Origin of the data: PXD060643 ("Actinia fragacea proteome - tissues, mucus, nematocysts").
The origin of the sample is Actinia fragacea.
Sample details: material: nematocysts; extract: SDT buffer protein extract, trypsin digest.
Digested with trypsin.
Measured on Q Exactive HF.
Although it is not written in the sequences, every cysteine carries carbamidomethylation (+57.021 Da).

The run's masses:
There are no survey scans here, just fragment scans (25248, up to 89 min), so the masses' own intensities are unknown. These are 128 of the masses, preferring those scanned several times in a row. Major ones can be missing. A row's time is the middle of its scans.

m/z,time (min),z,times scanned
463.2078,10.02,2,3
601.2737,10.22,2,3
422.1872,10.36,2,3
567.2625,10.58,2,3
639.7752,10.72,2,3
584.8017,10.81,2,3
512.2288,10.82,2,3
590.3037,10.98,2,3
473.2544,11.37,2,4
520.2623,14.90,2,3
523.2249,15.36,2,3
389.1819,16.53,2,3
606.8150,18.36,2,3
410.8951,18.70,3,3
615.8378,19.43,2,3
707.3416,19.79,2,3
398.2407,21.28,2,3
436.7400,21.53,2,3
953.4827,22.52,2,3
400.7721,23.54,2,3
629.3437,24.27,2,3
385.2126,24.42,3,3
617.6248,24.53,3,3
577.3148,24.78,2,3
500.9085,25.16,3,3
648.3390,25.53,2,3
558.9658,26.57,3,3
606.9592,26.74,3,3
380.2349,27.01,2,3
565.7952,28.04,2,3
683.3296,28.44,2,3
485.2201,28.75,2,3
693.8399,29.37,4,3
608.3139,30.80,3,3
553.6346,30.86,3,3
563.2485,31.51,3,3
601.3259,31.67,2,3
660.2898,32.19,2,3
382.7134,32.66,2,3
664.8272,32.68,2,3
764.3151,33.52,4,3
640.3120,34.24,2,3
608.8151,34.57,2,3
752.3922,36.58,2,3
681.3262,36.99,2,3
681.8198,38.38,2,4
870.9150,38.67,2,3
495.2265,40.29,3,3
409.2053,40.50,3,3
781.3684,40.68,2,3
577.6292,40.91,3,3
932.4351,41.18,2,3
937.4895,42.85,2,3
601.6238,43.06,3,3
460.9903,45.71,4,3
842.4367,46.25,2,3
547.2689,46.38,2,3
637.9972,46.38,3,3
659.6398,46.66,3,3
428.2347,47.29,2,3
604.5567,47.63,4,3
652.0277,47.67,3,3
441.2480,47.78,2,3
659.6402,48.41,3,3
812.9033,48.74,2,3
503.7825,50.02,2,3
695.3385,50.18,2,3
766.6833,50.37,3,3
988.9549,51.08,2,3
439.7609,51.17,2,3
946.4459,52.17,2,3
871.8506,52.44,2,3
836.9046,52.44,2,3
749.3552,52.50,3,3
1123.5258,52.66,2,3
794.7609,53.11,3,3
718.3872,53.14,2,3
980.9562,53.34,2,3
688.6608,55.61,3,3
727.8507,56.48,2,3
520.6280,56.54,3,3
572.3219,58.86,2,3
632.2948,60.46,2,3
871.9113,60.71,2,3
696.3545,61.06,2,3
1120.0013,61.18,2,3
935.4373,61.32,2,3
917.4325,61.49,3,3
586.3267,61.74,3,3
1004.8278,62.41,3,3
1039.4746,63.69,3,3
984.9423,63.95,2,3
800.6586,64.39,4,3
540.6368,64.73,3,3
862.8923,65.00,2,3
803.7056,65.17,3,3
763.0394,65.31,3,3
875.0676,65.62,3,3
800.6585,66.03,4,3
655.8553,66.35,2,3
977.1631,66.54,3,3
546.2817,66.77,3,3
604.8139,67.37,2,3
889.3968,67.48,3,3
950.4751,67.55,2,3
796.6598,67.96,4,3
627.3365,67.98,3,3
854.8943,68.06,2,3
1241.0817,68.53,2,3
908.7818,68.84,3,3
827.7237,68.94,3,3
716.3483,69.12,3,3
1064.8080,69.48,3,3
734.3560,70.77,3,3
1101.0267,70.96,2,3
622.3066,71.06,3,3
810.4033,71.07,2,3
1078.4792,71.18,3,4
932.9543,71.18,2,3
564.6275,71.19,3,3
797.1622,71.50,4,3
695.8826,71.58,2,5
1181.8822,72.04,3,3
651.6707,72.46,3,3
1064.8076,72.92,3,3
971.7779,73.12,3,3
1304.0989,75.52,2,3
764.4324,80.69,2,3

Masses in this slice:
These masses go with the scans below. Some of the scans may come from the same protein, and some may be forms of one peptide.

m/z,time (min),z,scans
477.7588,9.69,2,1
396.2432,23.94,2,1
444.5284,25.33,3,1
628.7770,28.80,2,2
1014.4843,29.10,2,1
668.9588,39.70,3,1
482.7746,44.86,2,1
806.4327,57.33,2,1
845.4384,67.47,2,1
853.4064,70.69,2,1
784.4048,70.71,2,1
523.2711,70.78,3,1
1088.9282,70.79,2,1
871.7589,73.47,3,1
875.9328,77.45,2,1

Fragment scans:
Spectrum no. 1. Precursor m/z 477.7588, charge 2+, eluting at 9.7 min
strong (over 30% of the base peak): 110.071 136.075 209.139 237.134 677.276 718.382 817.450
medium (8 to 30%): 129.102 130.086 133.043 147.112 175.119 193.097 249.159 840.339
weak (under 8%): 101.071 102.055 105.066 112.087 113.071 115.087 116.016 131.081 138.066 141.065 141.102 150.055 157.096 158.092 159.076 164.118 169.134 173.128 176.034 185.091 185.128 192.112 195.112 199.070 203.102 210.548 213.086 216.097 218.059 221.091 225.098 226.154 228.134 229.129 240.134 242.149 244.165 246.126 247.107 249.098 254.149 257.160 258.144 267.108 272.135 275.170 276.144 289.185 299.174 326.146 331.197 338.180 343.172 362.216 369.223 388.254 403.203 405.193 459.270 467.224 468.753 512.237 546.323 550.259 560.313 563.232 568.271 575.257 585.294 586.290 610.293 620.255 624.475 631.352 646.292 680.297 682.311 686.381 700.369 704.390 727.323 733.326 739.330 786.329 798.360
What it could be:
- HVSASLNAR: high
Source protein: UDP-glucose:glycoprotein glucosyltransferase 1-like (LOC116286819, A0A6P8H9U8, Actinia tenebrosa)
Fragment annotation:
175.119  y(1)
560.313  y(5)
631.352  y(6)
718.382  y(7)
817.450  y(8)
237.134  b(2)
158.092  y(1)-NH3
229.129  y(2)-NH3
343.172  y(3)-NH3
700.369  y(7)-H2O
209.139  a(2)
468.753  precursor-H2O 2+
131.081  internal SA-CO
141.065  internal SA-H2O
159.076  internal SA
228.134  internal LN
240.134  internal VSA-H2O
258.144  internal VSA
110.071  imm H
112.087  imm R-NH3

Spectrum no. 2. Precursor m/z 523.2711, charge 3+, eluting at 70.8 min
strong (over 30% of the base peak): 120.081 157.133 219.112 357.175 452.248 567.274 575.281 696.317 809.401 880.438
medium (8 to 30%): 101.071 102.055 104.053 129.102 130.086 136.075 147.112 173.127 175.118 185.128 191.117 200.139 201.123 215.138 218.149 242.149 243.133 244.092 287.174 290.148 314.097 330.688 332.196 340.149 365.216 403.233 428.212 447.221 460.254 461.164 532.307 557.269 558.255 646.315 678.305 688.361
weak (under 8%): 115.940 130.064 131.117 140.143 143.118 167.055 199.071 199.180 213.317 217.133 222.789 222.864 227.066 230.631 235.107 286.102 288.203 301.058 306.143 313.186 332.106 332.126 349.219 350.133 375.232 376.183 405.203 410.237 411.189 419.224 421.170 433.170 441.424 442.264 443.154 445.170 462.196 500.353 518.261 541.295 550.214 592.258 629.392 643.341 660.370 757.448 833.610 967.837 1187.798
What it could be:
- FAIQDIAIEDSFAK: high
Source protein: Alpha-actinin-1-like (LOC116297027, A0A6P8HXB0, Actinia tenebrosa)
Fragment annotation:
147.112  y(1)
218.149  y(2)
365.216  y(3)
452.248  y(4)
567.274  y(5)
696.317  y(6)
809.401  y(7)
405.203  y(7) 2+
880.438  y(8)
219.112  b(2)
332.196  b(3)
460.254  b(4)
575.281  b(5)
688.361  b(6)
129.102  y(1)-H2O
130.086  y(1)-NH3
200.139  y(2)-H2O
201.123  y(2)-NH3
678.305  y(6)-H2O
340.149  y(6)-NH3 2+
557.269  b(5)-H2O
558.255  b(5)-NH3
191.117  a(2)
660.370  a(6)
157.133  internal AI-CO
185.128  internal AI
215.138  internal IE-CO
235.107  internal SF
242.149  internal IQ
243.133  internal IE
244.092  internal QD
306.143  internal SFA
313.186  internal AIQ
314.097  internal EDS-H2O
332.106  internal EDS
350.133  internal DSF
357.175  internal IQD
421.170  internal DSFA
428.212  internal AIQD
101.071  imm Q
102.055  imm E
120.081  imm F

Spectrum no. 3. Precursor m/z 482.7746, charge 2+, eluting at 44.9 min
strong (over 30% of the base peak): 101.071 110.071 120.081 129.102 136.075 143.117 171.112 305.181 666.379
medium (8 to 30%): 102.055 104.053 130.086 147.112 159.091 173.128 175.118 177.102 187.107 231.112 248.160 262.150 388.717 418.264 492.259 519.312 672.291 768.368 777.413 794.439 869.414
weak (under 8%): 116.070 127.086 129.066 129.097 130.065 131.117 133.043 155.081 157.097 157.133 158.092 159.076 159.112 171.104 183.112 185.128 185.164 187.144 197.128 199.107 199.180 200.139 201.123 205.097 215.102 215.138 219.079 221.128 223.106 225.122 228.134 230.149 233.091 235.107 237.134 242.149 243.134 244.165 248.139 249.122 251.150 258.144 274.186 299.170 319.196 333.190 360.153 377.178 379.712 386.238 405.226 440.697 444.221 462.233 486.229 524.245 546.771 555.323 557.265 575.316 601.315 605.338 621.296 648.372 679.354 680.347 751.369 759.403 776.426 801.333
What it could be:
- GLQFTLGTK: high
Source protein: UDP-glucose:glycoprotein glucosyltransferase 1-like (LOC116286819, A0A6P8H9U8, Actinia tenebrosa)
Fragment annotation:
147.112  y(1)
248.160  y(2)
305.181  y(3)
418.264  y(4)
519.312  y(5)
666.379  y(6)
794.439  y(7)
171.112  b(2)
299.170  b(3)
129.102  y(1)-H2O
130.086  y(1)-NH3
230.149  y(2)-H2O
201.123  y(4)-NH3 2+
648.372  y(6)-H2O
776.426  y(7)-H2O
777.413  y(7)-NH3
388.717  y(7)-H2O 2+
143.117  a(2)
159.076  internal GT
187.144  internal TL-CO
197.128  internal TL-H2O
215.138  internal TL
221.128  internal FT-CO
231.112  internal FT-H2O
242.149  internal LQ
249.122  internal FT
377.178  internal QFT
101.071  imm Q
120.081  imm F

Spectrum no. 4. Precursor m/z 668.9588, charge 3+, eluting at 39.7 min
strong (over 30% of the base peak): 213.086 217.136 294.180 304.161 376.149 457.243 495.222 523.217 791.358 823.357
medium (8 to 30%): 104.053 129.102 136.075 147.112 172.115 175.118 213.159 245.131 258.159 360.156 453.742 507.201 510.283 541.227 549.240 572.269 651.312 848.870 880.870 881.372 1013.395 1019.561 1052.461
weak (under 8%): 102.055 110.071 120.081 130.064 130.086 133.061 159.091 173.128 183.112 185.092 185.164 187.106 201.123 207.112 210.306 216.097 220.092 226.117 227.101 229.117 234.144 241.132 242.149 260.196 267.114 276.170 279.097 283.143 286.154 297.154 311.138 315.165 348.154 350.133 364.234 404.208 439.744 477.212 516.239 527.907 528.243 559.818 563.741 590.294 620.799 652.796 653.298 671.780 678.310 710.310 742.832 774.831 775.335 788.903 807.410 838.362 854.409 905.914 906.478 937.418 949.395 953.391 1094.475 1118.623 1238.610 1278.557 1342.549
What it could be: unknown

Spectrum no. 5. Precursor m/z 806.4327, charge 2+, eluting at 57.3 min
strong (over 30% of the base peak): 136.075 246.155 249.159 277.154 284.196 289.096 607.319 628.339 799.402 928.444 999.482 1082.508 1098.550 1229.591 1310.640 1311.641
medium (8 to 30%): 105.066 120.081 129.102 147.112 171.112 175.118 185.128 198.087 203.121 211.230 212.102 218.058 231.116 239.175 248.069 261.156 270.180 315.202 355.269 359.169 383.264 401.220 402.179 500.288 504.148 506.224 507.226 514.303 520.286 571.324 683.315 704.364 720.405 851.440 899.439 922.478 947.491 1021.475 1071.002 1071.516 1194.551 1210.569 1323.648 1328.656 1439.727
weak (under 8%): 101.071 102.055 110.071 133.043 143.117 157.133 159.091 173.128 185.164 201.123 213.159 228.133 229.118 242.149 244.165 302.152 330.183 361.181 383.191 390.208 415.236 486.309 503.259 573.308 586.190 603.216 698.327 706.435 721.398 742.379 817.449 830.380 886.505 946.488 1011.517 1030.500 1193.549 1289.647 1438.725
What it could be: unidentified

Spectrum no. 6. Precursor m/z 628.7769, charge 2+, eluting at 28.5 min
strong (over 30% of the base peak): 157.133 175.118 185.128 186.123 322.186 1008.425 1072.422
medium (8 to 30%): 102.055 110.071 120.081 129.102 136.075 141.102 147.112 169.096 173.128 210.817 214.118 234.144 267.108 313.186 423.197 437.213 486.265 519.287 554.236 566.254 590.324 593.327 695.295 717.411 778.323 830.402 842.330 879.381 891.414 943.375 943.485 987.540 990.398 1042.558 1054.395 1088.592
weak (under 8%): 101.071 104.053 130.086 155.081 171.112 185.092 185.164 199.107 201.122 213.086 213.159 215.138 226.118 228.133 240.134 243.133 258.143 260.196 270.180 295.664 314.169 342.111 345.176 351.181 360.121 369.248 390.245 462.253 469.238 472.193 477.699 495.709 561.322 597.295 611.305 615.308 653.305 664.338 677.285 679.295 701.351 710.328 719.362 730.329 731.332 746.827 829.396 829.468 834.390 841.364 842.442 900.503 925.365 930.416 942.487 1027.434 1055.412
What it could be:
- AIETM[Oxidation]EEDFR: high
Source protein: Alpha-actinin-1-like (LOC116297027, A0A6P8HXB0, Actinia tenebrosa)
Fragment annotation:
175.118  y(1)
322.186  y(2)
437.213  y(3)
566.254  y(4)
695.295  y(5)
842.330  y(6)
943.375  y(7)
472.193  y(7) 2+
1072.422  y(8)
185.128  b(2)
314.169  b(3)
677.285  y(5)-H2O
879.381  y(7)-CH4SO
925.365  y(7)-H2O
1008.425  y(8)-CH4SO
157.133  a(2)
102.055  imm E
104.053  imm M
120.081  imm F
Likely interfering peptide: APTGGGVGVVVESK (2+), giving y(1) 147.112, b(2) 169.096, y(2) 234.144, y(4) 462.253, y(5) 561.322, b(8) 597.295, y(7) 717.411, y(11) 987.540, y(12) 1088.592

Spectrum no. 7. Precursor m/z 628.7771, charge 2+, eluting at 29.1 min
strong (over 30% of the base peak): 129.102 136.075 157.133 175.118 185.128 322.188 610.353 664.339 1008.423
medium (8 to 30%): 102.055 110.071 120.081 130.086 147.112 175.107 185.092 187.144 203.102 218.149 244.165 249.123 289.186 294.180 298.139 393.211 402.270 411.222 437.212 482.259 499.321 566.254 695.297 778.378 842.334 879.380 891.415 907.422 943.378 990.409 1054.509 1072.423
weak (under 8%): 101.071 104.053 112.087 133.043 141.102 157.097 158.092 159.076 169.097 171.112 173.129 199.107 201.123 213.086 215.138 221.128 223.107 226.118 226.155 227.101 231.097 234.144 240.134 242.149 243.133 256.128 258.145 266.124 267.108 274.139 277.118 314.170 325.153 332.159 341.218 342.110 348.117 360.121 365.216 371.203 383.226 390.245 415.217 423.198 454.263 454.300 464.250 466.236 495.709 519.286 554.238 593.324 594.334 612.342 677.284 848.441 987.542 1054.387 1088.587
The same precursor as scan 6. The peaks in common include scan 6's y(1), y(2), y(3), y(4), y(5), y(6), y(7) and y(8).
What it could be:
- AIETM[Oxidation]EEDFR: high
Source protein: Alpha-actinin-1-like (LOC116297027, A0A6P8HXB0, Actinia tenebrosa)
Fragment annotation:
175.118  y(1)
322.188  y(2)
437.212  y(3)
566.254  y(4)
695.297  y(5)
842.334  y(6)
943.378  y(7)
1072.423  y(8)
185.128  b(2)
314.170  b(3)
415.217  b(4)
158.092  y(1)-NH3
677.284  y(5)-H2O
879.380  y(7)-CH4SO
1008.423  y(8)-CH4SO
157.133  a(2)
102.055  imm E
104.053  imm M
112.087  imm R-NH3
120.081  imm F

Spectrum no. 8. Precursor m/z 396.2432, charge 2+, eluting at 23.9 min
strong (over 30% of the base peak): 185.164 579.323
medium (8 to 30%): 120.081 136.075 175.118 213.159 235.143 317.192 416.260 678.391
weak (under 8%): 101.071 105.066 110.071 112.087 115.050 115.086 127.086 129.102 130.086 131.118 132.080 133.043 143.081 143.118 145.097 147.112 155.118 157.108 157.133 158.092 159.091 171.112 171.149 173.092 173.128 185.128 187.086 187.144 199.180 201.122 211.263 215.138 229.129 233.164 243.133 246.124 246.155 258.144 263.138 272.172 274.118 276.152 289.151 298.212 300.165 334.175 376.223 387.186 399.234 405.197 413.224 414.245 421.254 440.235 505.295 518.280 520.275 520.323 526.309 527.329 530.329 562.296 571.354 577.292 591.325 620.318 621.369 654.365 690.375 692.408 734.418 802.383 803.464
What it could be:
- LVYVAAR: high
Source protein: b(0,+)-type amino acid transporter 1 (LOC116300978, A0A6P8IGJ7, Actinia tenebrosa)
Fragment annotation:
175.118  y(1)
246.155  y(2)
317.192  y(3)
416.260  y(4)
579.323  y(5)
678.391  y(6)
213.159  b(2)
376.223  b(3)
157.108  y(1)-H2O
158.092  y(1)-NH3
229.129  y(2)-NH3
300.165  y(3)-NH3
399.234  y(4)-NH3
562.296  y(5)-NH3
185.164  a(2)
115.086  internal AA-CO
143.081  internal AA
143.118  internal VA-CO
171.112  internal VA
235.143  internal VY-CO
263.138  internal VY
334.175  internal YVA
112.087  imm R-NH3
136.075  imm Y

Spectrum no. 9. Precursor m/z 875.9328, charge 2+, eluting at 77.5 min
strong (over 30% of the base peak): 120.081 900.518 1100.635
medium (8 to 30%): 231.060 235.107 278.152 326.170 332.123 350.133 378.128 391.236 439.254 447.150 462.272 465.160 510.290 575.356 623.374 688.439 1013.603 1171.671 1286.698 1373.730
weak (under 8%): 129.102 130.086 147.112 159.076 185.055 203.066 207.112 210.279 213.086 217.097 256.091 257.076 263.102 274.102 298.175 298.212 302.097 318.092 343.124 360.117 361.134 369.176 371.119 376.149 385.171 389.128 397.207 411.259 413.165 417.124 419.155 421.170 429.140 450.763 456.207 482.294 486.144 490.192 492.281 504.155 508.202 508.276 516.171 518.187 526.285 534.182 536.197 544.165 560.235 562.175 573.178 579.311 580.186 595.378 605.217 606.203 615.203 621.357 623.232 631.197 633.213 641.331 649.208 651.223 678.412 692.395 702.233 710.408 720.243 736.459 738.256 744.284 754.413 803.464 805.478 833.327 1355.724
What it could be:
- DDFSDASLPDILALMK: high
Source protein: Alpha-actinin-1-like (LOC116297027, A0A6P8HXB0, Actinia tenebrosa)
Fragment annotation:
147.112  y(1)
278.152  y(2)
391.236  y(3)
462.272  y(4)
575.356  y(5)
688.439  y(6)
803.464  y(7)
900.518  y(8)
450.763  y(8) 2+
1013.603  y(9)
1100.635  y(10)
1171.671  y(11)
1286.698  y(12)
1373.730  y(13)
231.060  b(2)
378.128  b(3)
465.160  b(4)
580.186  b(5)
651.223  b(6)
738.256  b(7)
129.102  y(1)-H2O
130.086  y(1)-NH3
1355.724  y(13)-H2O
360.117  b(3)-H2O
447.150  b(4)-H2O
562.175  b(5)-H2O
633.213  b(6)-H2O
720.243  b(7)-H2O
833.327  b(8)-H2O
203.066  a(2)
350.133  a(3)
623.232  a(6)
159.076  internal AS
207.112  internal FS-CO
213.086  internal PD
217.097  internal FS-H2O
235.107  internal FS
256.091  internal SDA-H2O
263.102  internal DF
274.102  internal SDA
298.175  internal SLP
298.212  internal ILA
326.170  internal LPD
361.134  internal SDAS
421.170  internal FSDA
439.254  internal LPDI
510.290  internal PDILA
623.374  internal PDILAL
120.081  imm F

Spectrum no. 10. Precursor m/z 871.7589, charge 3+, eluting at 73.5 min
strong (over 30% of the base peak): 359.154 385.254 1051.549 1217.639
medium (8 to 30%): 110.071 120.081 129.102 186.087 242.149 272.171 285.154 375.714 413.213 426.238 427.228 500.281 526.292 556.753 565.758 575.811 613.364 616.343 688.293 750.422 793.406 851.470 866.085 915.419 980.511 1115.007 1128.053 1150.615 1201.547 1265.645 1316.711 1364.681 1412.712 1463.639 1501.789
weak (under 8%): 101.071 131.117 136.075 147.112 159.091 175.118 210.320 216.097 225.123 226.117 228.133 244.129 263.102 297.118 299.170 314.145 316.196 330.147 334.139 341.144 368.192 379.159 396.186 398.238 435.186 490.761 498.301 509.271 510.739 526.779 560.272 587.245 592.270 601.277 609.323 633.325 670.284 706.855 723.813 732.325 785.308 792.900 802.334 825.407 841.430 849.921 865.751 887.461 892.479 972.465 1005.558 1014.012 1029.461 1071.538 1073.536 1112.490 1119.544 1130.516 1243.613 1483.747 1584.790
What it could be: no reliable match

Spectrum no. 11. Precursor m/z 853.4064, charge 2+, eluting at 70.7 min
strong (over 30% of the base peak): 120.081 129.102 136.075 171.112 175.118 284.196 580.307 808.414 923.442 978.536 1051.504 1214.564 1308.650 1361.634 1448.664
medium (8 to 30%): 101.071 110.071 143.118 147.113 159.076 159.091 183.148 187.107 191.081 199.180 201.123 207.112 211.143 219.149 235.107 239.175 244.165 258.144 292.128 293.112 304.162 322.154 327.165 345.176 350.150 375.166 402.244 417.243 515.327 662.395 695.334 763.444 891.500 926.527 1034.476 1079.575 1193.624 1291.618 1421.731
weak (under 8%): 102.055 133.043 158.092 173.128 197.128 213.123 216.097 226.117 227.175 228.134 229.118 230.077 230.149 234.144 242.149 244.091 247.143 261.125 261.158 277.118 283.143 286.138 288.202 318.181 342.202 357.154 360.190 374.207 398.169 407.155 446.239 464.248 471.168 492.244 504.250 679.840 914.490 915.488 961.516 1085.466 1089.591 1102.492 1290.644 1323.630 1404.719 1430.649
What it could be:
- TGVSFYQDIDYLER: high
Source protein: Glutamic acid-rich protein-like (LOC116301220, A0A6P8IGZ2, Actinia tenebrosa)
Fragment annotation:
175.118  y(1)
304.162  y(2)
417.243  y(3)
580.307  y(4)
695.334  y(5)
808.414  y(6)
923.442  y(7)
1051.504  y(8)
1214.564  y(9)
1361.634  y(10)
1448.664  y(11)
159.076  b(2)
258.144  b(3)
345.176  b(4)
492.244  b(5)
158.092  y(1)-NH3
1034.476  y(8)-NH3
1430.649  y(11)-H2O
327.165  b(4)-H2O
230.149  a(3)
464.248  a(5)
187.107  internal VS
201.123  internal DI-CO
207.112  internal SF-CO
216.097  internal QD-CO
229.118  internal DI
235.107  internal SF
244.091  internal QD
292.128  internal YQ
398.169  internal SFY
407.155  internal YQD
101.071  imm Q
102.055  imm E
120.081  imm F
136.075  imm Y

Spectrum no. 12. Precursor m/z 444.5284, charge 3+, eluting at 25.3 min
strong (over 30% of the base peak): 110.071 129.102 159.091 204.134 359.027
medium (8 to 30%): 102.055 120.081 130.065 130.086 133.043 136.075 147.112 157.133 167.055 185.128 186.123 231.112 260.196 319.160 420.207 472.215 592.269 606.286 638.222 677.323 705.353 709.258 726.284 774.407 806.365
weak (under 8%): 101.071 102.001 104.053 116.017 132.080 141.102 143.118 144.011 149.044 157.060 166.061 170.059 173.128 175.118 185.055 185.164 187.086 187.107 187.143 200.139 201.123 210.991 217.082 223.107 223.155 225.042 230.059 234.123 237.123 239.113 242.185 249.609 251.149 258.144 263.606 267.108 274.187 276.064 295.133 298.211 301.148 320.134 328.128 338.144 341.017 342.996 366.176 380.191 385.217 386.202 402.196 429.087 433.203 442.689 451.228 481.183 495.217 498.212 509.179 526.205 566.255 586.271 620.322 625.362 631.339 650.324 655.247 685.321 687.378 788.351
What it could be:
- CDIHEAWTDGK: high
Source protein: Alpha-actinin-1-like (LOC116297027, A0A6P8HXB0, Actinia tenebrosa)
Fragment annotation:
147.112  y(1)
204.134  y(2)
319.160  y(3)
420.207  y(4)
606.286  y(5)
677.323  y(6)
806.365  y(7)
472.215  y(8) 2+
586.271  y(10) 2+
276.064  b(2)
526.205  b(4)
263.606  b(4) 2+
655.247  b(5)
328.128  b(5) 2+
726.284  b(6)
129.102  y(1)-H2O
130.086  y(1)-NH3
186.123  y(2)-H2O
187.107  y(2)-NH3
301.148  y(3)-H2O
402.196  y(4)-H2O
295.133  y(5)-NH3 2+
788.351  y(7)-H2O
133.043  a(1)
498.212  a(4)
320.134  internal HEA-H2O
338.144  internal HEA
366.176  internal DIH
380.191  internal IHE
451.228  internal IHEA
495.217  internal DIHE
102.055  imm E
110.071  imm H
159.091  imm W

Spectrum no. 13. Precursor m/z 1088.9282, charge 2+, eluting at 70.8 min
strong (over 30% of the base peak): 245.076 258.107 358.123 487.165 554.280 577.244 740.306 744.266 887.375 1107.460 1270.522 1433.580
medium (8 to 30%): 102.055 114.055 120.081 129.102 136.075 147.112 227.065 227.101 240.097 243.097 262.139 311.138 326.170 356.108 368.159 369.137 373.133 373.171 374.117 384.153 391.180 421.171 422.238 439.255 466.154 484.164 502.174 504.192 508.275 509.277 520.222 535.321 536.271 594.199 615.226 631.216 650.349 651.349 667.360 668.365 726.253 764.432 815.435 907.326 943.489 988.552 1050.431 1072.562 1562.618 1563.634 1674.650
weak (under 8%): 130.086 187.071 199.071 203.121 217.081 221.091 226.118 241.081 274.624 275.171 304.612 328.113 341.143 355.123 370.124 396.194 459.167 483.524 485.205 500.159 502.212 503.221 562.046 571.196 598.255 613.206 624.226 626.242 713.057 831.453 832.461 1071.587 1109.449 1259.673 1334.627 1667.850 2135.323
What it could be:
- [Acetyl]-AEDEQEYYGYFYGEEDK: high
Source protein: Alpha-actinin-1-like (LOC116297027, A0A6P8HXB0, Actinia tenebrosa)
Fragment annotation:
147.112  y(1)
262.139  y(2)
391.180  y(3)
520.222  y(4)
577.244  y(5)
740.306  y(6)
887.375  y(7)
1050.431  y(8)
1107.460  y(9)
1270.522  y(10)
1433.580  y(11)
1562.618  y(12)
114.055  b(1)
243.097  b(2)
358.123  b(3)
487.165  b(4)
615.226  b(5)
744.266  b(6)
907.326  b(7)
129.102  y(1)-H2O
130.086  y(1)-NH3
373.171  y(3)-H2O
502.212  y(4)-H2O
726.253  b(6)-H2O
459.167  a(4)
187.071  internal GE
217.081  internal ED-CO
221.091  internal YG
227.065  internal ED-H2O
240.097  internal EQ-H2O
245.076  internal ED
258.107  internal EQ
311.138  internal YF
355.123  internal DEQ-H2O
356.108  internal EDE-H2O
368.159  internal GYF
373.133  internal DEQ
374.117  internal EDE
384.153  internal YYG
421.171  internal QEY
502.174  internal EDEQ
102.055  imm E
120.081  imm F
136.075  imm Y
1563.634  y(12) 13C

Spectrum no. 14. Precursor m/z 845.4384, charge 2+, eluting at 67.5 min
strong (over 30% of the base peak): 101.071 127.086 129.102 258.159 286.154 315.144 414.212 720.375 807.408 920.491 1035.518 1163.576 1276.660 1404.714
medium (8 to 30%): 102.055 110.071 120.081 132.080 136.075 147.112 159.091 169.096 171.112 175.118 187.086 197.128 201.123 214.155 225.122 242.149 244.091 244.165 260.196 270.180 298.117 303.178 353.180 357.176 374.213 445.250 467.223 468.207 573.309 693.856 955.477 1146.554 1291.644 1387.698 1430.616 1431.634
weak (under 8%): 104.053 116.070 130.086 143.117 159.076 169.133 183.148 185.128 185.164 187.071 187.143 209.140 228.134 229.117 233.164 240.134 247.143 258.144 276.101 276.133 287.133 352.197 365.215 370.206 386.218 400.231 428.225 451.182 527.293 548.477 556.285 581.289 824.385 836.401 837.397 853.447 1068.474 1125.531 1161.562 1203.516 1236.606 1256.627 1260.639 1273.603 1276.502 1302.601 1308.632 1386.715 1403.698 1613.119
What it could be:
- VWQLQDLSFQAAQR: high
Source protein: UDP-glucose:glycoprotein glucosyltransferase 1-like (LOC116286819, A0A6P8H9U8, Actinia tenebrosa)
Fragment annotation:
175.118  y(1)
303.178  y(2)
374.213  y(3)
445.250  y(4)
573.309  y(5)
720.375  y(6)
807.408  y(7)
920.491  y(8)
1035.518  y(9)
1163.576  y(10)
1276.660  y(11)
1404.714  y(12)
286.154  b(2)
414.212  b(3)
527.293  b(4)
1387.698  b(12)
428.225  y(4)-NH3
556.285  y(5)-NH3
1146.554  y(10)-NH3
1386.715  y(12)-H2O
693.856  y(12)-H2O 2+
258.159  a(2)
386.218  a(3)
201.123  internal LS
214.155  internal QL-CO
229.117  internal DL
242.149  internal QL
244.091  internal QD
276.133  internal FQ
315.144  internal WQ
357.176  internal LQD
370.206  internal QLQ
101.071  imm Q
120.081  imm F
159.091  imm W

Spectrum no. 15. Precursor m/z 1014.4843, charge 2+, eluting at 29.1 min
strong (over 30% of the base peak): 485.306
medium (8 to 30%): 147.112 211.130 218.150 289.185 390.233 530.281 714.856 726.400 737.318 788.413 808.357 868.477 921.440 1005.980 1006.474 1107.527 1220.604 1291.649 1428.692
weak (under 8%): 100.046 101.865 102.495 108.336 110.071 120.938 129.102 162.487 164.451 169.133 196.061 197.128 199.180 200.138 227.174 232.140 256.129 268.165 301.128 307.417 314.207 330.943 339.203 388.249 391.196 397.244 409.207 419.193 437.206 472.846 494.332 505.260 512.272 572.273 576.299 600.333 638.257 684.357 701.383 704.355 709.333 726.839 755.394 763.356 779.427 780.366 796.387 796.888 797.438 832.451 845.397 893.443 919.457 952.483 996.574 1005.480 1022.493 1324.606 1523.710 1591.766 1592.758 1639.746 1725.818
What it could be:
- VSSYYHALTSSQQADTAAK: high
Source protein: Alpha-actinin-1-like (LOC116297027, A0A6P8HXB0, Actinia tenebrosa)
Fragment annotation:
147.112  y(1)
218.150  y(2)
289.185  y(3)
390.233  y(4)
505.260  y(5)
576.299  y(6)
704.355  y(7)
919.457  y(9)
1006.474  y(10)
1107.527  y(11)
1220.604  y(12)
1291.649  y(13)
1428.692  y(14)
714.856  y(14) 2+
1591.766  y(15)
796.387  y(15) 2+
437.206  b(4)
737.318  b(6)
808.357  b(7)
921.440  b(8)
1022.493  b(9)
1324.606  b(12)
726.839  b(13) 2+
1523.710  b(14)
129.102  y(1)-H2O
200.138  y(2)-H2O
256.129  b(3)-H2O
419.193  b(4)-H2O
409.207  a(4)
709.333  a(6)
780.366  a(7)
893.443  a(8)
1005.480  precursor-H2O 2+
1005.980  precursor-NH3 2+
301.128  internal YH
110.071  imm H
796.888  y(15) 2+ 13C
1592.758  y(15) 13C

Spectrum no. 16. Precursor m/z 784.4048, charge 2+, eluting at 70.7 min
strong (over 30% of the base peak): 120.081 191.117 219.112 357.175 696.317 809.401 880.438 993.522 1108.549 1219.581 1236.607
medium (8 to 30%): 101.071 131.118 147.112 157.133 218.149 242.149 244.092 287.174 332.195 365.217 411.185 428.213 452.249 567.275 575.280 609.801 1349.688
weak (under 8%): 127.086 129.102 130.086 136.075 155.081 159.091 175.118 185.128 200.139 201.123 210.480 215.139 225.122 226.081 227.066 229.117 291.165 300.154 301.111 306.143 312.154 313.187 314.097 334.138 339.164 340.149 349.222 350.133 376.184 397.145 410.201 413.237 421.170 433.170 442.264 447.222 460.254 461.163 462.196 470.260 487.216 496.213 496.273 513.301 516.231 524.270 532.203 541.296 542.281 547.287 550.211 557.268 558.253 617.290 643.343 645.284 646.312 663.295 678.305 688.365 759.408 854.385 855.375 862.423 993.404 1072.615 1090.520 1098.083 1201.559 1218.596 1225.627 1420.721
Same neutral mass as scan 2, in a different charge state and at about the same time. Shared peaks include that scan's y(1), y(2), y(3), y(4), y(5), y(6), y(7) and y(8).
What it could be:
- FAIQDIAIEDSFAK: high
Source protein: Alpha-actinin-1-like (LOC116297027, A0A6P8HXB0, Actinia tenebrosa)
Fragment annotation:
147.112  y(1)
218.149  y(2)
365.217  y(3)
452.249  y(4)
567.275  y(5)
696.317  y(6)
809.401  y(7)
880.438  y(8)
993.522  y(9)
1108.549  y(10)
1236.607  y(11)
1349.688  y(12)
1420.721  y(13)
219.112  b(2)
332.195  b(3)
460.254  b(4)
575.280  b(5)
688.365  b(6)
759.408  b(7)
129.102  y(1)-H2O
130.086  y(1)-NH3
200.139  y(2)-H2O
201.123  y(2)-NH3
678.305  y(6)-H2O
862.423  y(8)-H2O
1218.596  y(11)-H2O
1219.581  y(11)-NH3
609.801  y(11)-H2O 2+
557.268  b(5)-H2O
558.253  b(5)-NH3
191.117  a(2)
547.287  a(5)
157.133  internal AI-CO
185.128  internal AI
229.117  internal DI
242.149  internal IQ
244.092  internal QD
300.154  internal DIA
306.143  internal SFA
313.187  internal AIQ
350.133  internal DSF
357.175  internal IQD
413.237  internal DIAI
421.170  internal DSFA
428.213  internal AIQD
470.260  internal IQDI
101.071  imm Q
120.081  imm F

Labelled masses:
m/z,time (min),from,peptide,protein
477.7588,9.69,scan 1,HVSASLNAR,UDP-glucose:glycoprotein glucosyltransferase 1-like (A0A6P8H9U8)
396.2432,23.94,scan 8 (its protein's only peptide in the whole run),LVYVAAR,"b(0,+)-type amino acid transporter 1 (A0A6P8IGJ7) (rests on one peptide)"
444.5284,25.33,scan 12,CDIHEAWTDGK,Alpha-actinin-1-like (A0A6P8HXB0)
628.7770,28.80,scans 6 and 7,AIETM[Oxidation]EEDFR,Alpha-actinin-1-like (A0A6P8HXB0)
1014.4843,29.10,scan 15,VSSYYHALTSSQQADTAAK,Alpha-actinin-1-like (A0A6P8HXB0)
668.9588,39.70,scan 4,unassigned,-
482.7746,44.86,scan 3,GLQFTLGTK,UDP-glucose:glycoprotein glucosyltransferase 1-like (A0A6P8H9U8)
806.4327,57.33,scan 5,unassigned,-
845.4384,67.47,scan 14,VWQLQDLSFQAAQR,UDP-glucose:glycoprotein glucosyltransferase 1-like (A0A6P8H9U8)
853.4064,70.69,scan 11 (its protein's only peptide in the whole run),TGVSFYQDIDYLER,Glutamic acid-rich protein-like (A0A6P8IGZ2) (rests on one peptide)
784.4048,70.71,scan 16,FAIQDIAIEDSFAK,Alpha-actinin-1-like (A0A6P8HXB0)
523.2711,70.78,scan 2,FAIQDIAIEDSFAK,Alpha-actinin-1-like (A0A6P8HXB0)
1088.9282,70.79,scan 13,[Acetyl]-AEDEQEYYGYFYGEEDK,Alpha-actinin-1-like (A0A6P8HXB0)
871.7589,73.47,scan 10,unassigned,-
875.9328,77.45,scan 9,DDFSDASLPDILALMK,Alpha-actinin-1-like (A0A6P8HXB0)

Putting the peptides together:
- Scans 1, 3 and 14: 3 peptides of UDP-glucose:glycoprotein glucosyltransferase 1-like (LOC116286819, A0A6P8H9U8, Actinia tenebrosa). These scans cover residues 31-39, 301-314 and 1122-1130 of its 1546 residues.
- Scans 2, 6, 7, 9, 12, 13, 15 and 16: 6 peptides of Alpha-actinin-1-like (LOC116297027, A0A6P8HXB0, Actinia tenebrosa). These scans cover residues 2-18, 47-56, 129-142, 237-255, 398-408 and 415-430 of its 880 residues.